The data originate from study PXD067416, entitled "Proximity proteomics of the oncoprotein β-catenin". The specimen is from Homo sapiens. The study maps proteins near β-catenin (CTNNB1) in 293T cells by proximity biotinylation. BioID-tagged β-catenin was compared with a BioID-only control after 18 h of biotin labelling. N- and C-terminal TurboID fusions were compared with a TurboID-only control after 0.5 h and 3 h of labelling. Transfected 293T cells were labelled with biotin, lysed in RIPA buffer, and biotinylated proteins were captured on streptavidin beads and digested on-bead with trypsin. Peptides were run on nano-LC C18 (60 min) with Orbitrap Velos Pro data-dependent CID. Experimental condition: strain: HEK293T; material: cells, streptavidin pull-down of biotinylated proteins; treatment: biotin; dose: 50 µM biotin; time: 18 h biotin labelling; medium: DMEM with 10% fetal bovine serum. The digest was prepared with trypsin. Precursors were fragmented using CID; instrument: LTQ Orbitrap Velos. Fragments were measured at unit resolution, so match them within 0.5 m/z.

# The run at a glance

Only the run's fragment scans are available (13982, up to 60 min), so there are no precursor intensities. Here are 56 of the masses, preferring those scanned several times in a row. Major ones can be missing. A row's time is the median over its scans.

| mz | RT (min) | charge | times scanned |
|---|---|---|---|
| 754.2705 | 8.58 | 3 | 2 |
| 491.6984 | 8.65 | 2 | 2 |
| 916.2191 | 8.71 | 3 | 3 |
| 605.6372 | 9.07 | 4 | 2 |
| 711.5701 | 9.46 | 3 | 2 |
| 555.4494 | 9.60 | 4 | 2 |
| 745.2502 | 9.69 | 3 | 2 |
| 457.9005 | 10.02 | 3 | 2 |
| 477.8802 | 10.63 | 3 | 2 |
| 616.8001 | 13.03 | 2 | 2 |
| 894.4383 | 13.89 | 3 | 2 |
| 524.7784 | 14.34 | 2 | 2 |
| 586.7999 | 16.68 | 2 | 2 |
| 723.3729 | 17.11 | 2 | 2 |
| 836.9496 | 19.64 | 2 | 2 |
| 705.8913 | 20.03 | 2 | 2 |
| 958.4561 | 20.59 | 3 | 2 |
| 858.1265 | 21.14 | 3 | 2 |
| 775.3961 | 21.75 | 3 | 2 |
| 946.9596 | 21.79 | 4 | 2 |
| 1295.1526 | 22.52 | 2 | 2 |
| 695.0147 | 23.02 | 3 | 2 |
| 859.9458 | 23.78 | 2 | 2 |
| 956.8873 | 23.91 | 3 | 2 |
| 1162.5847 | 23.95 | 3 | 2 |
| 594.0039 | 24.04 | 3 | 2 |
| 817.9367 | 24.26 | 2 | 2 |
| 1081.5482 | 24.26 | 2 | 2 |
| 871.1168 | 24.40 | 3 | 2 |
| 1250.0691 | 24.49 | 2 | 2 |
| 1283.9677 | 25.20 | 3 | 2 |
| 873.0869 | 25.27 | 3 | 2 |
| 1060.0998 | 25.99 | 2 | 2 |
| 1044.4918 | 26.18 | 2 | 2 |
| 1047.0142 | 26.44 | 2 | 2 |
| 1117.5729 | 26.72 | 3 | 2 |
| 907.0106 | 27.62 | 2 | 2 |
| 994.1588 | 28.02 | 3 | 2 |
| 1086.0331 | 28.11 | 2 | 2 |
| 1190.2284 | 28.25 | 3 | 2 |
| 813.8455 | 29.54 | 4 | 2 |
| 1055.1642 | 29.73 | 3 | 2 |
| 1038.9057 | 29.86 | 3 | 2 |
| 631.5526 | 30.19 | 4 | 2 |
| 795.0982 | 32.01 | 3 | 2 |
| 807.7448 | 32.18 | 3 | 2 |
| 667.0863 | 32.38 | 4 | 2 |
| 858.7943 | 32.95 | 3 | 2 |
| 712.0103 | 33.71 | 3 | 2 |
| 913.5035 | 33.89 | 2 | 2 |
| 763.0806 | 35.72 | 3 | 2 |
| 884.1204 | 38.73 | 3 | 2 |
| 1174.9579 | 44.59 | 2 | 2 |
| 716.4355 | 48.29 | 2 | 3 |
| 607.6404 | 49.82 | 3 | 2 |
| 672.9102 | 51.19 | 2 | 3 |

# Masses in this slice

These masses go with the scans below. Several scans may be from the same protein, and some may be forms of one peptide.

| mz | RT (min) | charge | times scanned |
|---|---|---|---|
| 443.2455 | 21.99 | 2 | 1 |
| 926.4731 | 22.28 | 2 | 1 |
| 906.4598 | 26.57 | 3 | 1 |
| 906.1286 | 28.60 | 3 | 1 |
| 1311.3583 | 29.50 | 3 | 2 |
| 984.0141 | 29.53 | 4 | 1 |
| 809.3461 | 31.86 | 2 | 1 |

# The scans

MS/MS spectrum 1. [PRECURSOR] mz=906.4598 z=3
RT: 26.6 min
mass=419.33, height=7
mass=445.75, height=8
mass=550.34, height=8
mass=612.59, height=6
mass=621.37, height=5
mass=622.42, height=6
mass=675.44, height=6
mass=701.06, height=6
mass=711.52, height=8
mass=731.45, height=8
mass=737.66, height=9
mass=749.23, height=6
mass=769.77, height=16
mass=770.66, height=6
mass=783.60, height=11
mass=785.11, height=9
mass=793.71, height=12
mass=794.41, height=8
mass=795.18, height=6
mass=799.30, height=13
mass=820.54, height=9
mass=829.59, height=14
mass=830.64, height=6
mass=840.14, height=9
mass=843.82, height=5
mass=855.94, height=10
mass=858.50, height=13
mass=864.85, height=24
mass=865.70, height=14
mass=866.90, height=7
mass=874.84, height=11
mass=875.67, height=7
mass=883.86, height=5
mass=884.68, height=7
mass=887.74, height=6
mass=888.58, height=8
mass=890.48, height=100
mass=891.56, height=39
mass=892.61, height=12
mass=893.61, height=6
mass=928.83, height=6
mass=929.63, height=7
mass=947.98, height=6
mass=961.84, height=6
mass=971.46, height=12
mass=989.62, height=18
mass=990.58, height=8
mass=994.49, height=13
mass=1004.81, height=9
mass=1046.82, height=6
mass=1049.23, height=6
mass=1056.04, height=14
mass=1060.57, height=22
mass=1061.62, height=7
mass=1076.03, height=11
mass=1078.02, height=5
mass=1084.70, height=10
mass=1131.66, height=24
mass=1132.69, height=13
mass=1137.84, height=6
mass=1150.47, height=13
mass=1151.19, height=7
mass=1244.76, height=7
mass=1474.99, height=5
Labelled peaks: y3+ at 419.33; y4+ at 550.34; y5+ at 621.37; y8+ at 890.48; y8++ at 445.75; y9+ at 989.62; y10+ at 1060.57; y11+ at 1131.66; y12+ at 1244.76; b7+ at 799.30; b11++ at 622.42; b15++ at 829.59; b16++ at 864.85; b20++ at 1049.23; b21++ at 1084.70; b22++ at 1150.47; b14-H2O++ at 785.11; b15-H2O++ at 820.54; b16-H2O++ at 855.94; b13++ or y14++ at 737.66; y9-H2O+ or a9+ at 971.46; b21-NH3++ or b21-H2O++ at 1076.03; y8+ iso1 at 891.56; y9+ iso1 at 990.58; y10+ iso1 at 1061.62; y11+ iso1 at 1132.69
Proposed peptide: HSQDLAFLSMLN[+0.9840]DIAAVPATAMPFR (highly likely)

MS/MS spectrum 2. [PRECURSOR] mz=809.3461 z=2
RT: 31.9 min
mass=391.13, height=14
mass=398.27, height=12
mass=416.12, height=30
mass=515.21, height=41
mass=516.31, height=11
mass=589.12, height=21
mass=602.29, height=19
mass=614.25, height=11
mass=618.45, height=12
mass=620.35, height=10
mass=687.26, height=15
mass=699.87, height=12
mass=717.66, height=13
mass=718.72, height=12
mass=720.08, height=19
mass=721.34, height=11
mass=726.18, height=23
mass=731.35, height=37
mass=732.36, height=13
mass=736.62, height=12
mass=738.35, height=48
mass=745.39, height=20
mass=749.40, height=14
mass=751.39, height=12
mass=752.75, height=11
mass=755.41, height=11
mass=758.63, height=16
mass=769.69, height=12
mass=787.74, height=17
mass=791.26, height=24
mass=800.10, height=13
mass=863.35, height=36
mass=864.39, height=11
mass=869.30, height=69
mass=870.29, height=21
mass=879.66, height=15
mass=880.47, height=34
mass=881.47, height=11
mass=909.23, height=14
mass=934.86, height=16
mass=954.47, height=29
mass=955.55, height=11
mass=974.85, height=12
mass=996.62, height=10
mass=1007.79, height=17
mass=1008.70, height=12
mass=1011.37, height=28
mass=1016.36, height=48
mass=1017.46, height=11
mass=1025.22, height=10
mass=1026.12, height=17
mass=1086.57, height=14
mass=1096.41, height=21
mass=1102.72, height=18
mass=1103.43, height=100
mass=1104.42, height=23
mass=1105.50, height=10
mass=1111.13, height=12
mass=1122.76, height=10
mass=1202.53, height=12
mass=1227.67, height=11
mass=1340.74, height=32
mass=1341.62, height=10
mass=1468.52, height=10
Labelled peaks: y3+ at 391.13; y6+ at 738.35; y7+ at 869.30; y8+ at 1016.36; y9+ at 1103.43; y10+ at 1202.53; b3+ at 416.12; b4+ at 515.21; b5+ at 602.29; b6+ at 749.40; b7+ at 880.47; b9+ at 1096.41; b11+ at 1340.74; b12+ at 1468.52; b6-H2O+ at 731.35; b7-NH3+ at 863.35; a6+ or y6-NH3+ at 721.34; b4+ iso1 at 516.31; b6-H2O+ iso1 at 732.36; b7-NH3+ iso1 at 864.39; y7+ iso1 at 870.29; b7+ iso1 at 881.47; y8+ iso1 at 1017.46; y9+ iso1 at 1104.42; b11+ iso1 at 1341.62
Proposed peptide: DNWVSFMDTMLQM (almost certain)

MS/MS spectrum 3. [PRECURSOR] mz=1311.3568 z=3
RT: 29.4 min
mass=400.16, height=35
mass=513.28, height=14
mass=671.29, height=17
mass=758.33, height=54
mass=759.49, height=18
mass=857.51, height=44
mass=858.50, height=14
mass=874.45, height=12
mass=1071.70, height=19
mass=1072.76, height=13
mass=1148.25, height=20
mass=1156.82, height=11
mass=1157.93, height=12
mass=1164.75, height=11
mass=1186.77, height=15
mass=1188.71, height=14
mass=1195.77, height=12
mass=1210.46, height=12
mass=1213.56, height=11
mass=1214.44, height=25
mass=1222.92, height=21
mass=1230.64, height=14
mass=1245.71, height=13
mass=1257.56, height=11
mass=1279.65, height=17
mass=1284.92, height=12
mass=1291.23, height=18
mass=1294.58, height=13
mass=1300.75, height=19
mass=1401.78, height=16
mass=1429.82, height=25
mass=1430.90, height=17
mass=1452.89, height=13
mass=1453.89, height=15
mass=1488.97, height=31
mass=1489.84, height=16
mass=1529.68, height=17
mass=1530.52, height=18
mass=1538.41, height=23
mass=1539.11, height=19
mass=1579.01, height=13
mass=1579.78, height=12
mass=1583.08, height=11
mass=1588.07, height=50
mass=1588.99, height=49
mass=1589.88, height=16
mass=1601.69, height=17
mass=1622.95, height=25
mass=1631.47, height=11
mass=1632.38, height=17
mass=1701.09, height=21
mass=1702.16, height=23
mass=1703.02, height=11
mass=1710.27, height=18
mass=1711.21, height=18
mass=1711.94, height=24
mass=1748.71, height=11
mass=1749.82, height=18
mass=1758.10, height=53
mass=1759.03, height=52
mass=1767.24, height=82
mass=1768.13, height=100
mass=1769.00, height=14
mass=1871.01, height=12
Labelled peaks: y3+ at 400.16; y4+ at 513.28; y6+ at 671.29; y7+ at 758.33; y8+ at 857.51; y10+ at 1071.70; y11+ at 1186.77; y12+ at 1300.75; y13+ at 1401.78; y14+ at 1488.97; y34++ at 1748.71; b9+ at 874.45; b11+ at 1188.71; b12+ at 1245.71; b14+ at 1429.82; b17+ at 1701.09; b18+ at 1758.10; b19+ at 1871.01; b24++ at 1222.92; b30++ at 1538.41; b31++ at 1588.07; b32++ at 1631.47; b34++ at 1710.27; b35++ at 1767.24; b23-H2O++ at 1148.25; y7+ iso1 at 759.49; y8+ iso1 at 858.50; y10+ iso1 at 1072.76; b14+ iso1 at 1430.90; y14+ iso1 at 1489.84; b17+ iso1 at 1702.16; b18+ iso1 at 1759.03
Proposed peptide: HEGLPGLAVQWGAIGDVGILVETMSTNDTIVSGTLPQR (highly likely)

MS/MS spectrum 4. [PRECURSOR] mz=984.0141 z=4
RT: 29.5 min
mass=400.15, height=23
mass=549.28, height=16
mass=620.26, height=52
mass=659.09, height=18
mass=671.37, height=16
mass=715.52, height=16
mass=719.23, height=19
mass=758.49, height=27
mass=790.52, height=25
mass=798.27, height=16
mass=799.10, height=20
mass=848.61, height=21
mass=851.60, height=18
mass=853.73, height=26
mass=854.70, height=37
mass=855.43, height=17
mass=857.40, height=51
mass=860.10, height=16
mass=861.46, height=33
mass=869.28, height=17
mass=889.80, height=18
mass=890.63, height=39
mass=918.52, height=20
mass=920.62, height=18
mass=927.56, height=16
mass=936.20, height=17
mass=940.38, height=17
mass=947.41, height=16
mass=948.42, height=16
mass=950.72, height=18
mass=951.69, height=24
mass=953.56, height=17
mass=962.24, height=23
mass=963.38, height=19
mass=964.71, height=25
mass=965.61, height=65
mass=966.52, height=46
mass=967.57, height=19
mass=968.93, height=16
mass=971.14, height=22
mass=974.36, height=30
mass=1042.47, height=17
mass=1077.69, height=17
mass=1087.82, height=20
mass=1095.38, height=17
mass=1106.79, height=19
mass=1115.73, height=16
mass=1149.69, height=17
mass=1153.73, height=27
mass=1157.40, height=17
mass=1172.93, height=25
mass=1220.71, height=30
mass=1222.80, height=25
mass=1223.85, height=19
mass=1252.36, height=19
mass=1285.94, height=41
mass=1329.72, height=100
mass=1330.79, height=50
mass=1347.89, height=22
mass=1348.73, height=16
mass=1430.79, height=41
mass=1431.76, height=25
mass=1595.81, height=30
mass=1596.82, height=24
Labelled peaks: y3+ at 400.15; y6+ at 671.37; y7+ at 758.49; y8+ at 857.40; y24++ at 1252.36; b13++ at 659.09; b14++ at 715.52; b19++ at 936.20; b21++ at 1042.47; b22++ at 1106.79; b24++ at 1222.80; y9-NH3+ at 953.56
Proposed peptide: HEGLPGLAVQWGAIGDVGILVETMSTNDTIVSGTLPQR at M+1 (about even) / HEGLPGLAVQ[+0.9840]WGAIGDVGILVETMSTNDTIVSGTLPQR (less likely) / HEGLPGLAVQWGAIGDVGILVETMSTN[+0.9840]DTIVSGTLPQR (less likely)

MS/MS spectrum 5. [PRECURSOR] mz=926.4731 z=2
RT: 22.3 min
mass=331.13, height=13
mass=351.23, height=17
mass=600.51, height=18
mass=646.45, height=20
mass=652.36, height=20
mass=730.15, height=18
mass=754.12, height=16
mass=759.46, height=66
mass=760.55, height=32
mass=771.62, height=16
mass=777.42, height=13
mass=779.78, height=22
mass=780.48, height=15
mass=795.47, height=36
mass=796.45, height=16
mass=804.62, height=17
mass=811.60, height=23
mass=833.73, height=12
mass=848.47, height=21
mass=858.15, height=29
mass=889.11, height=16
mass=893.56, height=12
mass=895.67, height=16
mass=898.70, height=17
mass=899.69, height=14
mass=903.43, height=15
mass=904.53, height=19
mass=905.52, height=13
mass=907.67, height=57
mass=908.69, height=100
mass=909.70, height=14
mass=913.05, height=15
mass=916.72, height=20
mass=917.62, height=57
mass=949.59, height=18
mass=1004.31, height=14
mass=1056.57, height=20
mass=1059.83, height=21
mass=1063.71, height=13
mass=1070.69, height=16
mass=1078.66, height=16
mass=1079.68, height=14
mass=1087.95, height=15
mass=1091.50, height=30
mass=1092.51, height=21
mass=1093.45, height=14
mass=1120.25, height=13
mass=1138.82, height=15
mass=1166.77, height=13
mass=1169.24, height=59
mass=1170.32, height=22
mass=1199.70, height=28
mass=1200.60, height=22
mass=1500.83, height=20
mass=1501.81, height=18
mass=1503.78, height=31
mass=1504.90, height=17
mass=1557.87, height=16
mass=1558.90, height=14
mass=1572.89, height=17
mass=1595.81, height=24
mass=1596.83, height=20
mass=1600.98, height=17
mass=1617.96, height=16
Labelled peaks: no assignments
Proposed peptide: not identified

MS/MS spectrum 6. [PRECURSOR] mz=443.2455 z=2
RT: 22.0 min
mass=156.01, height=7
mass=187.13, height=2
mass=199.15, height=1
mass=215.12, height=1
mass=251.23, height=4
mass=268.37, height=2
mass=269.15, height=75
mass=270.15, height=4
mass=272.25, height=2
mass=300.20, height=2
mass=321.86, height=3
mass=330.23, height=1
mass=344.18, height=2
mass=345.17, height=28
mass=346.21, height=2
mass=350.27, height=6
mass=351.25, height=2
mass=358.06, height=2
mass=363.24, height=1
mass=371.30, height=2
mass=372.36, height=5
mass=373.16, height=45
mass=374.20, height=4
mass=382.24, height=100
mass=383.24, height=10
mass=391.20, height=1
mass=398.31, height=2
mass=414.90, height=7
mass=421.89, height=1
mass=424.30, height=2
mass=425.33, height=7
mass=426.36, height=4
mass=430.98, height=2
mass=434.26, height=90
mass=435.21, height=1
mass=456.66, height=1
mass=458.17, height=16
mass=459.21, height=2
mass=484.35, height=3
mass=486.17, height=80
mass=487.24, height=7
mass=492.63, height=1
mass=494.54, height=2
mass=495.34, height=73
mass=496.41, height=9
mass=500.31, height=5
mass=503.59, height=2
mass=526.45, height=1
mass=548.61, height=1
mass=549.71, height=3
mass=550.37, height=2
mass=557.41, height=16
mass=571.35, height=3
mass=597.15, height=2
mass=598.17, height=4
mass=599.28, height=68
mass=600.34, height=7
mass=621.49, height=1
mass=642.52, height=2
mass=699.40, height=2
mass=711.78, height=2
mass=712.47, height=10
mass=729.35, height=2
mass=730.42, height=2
Labelled peaks: y1+ at 156.01; y2+ at 269.15; y3+ at 382.24; y4+ at 495.34; y5+ at 642.52; y6+ at 699.40; y6++ at 350.27; b2+ at 187.13; y2-H2O+ at 251.23; b4-H2O+ at 373.16; b5-H2O+ at 486.17; b6-H2O+ at 599.28; b7-H2O+ at 712.47; parent-H2O++ at 434.26; b4-H2O+ iso1 at 374.20; y3+ iso1 at 383.24; b5-H2O+ iso1 at 487.24; y4+ iso1 at 496.41; b6-H2O+ iso1 at 600.34
Proposed peptide: EGGFLLLH (almost certain)

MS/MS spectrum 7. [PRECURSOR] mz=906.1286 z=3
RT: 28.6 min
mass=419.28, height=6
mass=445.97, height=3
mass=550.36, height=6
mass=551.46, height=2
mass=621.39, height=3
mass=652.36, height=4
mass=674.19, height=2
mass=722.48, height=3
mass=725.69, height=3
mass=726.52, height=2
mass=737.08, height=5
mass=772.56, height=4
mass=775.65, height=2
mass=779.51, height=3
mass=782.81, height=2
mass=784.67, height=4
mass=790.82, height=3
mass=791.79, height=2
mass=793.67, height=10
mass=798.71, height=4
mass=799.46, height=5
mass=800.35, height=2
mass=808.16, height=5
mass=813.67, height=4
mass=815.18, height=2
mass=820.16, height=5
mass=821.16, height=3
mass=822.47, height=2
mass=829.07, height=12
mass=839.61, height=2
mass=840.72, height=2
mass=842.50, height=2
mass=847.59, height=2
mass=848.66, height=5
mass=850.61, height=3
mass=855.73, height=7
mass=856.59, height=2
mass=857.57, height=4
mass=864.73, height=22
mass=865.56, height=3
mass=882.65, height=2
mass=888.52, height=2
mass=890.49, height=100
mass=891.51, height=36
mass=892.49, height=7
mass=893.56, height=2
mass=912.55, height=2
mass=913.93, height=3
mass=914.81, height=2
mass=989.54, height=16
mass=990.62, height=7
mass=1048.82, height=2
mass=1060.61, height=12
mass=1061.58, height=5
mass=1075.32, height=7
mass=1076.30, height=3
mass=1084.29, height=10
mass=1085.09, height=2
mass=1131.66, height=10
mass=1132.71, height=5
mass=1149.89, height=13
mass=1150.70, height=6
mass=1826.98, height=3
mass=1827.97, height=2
Relative to scan 1, this peptide measures about 0.99 Da lighter. Shared peaks include scan 1's y3+, y4+, y5+, y8+, y8++, y9+, y10+ and y11+.
Labelled peaks: y3+ at 419.28; y4+ at 550.36; y5+ at 621.39; y6+ at 722.48; y8+ at 890.49; y8++ at 445.97; y9+ at 989.54; y10+ at 1060.61; y11+ at 1131.66; b6+ at 652.36; b7+ at 799.46; b8+ at 912.55; b13++ at 737.08; b14++ at 793.67; b15++ at 829.07; b16++ at 864.73; b17+ at 1826.98; b17++ at 913.93; b20++ at 1048.82; b21++ at 1084.29; b22++ at 1149.89; y16-H2O++ at 850.61; y4+ iso1 at 551.46; b7+ iso1 at 800.35; y8+ iso1 at 891.51; y9+ iso1 at 990.62; y10+ iso1 at 1061.58; y11+ iso1 at 1132.71; b17+ iso1 at 1827.97
Proposed peptide: HSQDLAFLSMLNDIAAVPATAMPFR (almost certain)

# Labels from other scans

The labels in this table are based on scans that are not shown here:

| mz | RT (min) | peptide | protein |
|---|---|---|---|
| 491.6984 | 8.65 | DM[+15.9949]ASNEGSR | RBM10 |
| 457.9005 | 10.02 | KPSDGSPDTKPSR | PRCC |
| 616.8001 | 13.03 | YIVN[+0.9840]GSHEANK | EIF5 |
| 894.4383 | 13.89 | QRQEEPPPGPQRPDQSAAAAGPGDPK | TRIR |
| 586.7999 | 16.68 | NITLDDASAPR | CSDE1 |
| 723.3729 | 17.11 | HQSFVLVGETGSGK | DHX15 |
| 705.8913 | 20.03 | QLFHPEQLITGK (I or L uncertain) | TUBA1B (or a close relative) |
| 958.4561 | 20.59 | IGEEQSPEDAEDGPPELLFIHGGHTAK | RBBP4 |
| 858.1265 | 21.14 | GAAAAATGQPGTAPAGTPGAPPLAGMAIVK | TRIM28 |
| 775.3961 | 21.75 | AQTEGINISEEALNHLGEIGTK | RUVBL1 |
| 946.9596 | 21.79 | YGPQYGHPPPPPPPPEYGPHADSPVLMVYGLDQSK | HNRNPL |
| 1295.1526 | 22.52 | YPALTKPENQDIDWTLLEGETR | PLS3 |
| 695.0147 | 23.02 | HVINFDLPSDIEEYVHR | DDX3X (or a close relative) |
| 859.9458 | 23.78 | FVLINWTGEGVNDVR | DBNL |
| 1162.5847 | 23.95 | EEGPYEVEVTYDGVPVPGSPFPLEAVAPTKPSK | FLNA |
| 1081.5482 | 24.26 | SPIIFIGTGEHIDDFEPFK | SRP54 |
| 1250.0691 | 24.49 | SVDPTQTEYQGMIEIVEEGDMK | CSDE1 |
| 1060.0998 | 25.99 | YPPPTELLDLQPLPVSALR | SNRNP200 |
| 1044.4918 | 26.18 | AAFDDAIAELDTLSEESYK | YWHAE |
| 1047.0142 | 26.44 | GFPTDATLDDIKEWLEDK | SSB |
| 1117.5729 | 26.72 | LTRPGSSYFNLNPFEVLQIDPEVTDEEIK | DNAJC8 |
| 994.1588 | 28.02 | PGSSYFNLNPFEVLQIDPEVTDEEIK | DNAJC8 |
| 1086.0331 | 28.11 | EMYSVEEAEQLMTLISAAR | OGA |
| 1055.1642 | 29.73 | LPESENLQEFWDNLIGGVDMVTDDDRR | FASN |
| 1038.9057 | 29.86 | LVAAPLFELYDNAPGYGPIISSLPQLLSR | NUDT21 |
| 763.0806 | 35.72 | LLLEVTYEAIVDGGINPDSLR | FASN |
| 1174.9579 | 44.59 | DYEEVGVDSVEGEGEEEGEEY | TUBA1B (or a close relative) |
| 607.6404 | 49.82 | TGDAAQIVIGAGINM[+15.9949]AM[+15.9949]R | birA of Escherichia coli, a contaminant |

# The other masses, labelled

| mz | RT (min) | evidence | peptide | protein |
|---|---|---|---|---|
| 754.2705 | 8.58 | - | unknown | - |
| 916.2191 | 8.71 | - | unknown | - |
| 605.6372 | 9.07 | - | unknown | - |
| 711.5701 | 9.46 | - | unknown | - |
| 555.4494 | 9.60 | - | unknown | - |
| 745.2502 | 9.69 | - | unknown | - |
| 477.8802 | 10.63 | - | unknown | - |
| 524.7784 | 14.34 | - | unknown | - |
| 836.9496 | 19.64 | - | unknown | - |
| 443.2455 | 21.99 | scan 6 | EGGFLLLH | FASN |
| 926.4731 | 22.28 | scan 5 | unknown | - |
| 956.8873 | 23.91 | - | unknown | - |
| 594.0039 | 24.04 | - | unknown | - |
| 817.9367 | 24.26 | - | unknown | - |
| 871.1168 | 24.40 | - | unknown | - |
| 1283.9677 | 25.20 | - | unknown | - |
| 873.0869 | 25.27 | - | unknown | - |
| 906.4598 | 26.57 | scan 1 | HSQDLAFLSMLN[+0.9840]DIAAVPATAMPFR | FASN |
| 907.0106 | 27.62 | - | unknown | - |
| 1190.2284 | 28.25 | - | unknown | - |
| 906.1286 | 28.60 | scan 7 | HSQDLAFLSMLNDIAAVPATAMPFR | FASN |
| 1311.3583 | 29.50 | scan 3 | HEGLPGLAVQWGAIGDVGILVETMSTNDTIVSGTLPQR | FASN |
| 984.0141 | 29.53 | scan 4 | HEGLPGLAVQWGAIGDVGILVETMSTNDTIVSGTLPQR at M+1 (modification uncertain) | FASN |
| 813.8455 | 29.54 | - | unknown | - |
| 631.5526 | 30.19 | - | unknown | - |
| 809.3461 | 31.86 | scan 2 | DNWVSFMDTMLQM | FASN |
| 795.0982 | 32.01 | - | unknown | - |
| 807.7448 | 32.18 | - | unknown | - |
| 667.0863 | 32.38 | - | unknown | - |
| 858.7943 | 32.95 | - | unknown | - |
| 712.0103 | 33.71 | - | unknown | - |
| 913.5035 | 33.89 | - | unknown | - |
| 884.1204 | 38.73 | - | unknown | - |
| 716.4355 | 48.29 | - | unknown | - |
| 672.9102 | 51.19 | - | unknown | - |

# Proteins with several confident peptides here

- Scans 1, 2, 3, 4, 6 and 7: 4 peptides of Fatty acid synthase (FASN, P49327). These scans cover residues 444-468, 1024-1036, 1338-1345 and 2050-2087 of its 2511 residues.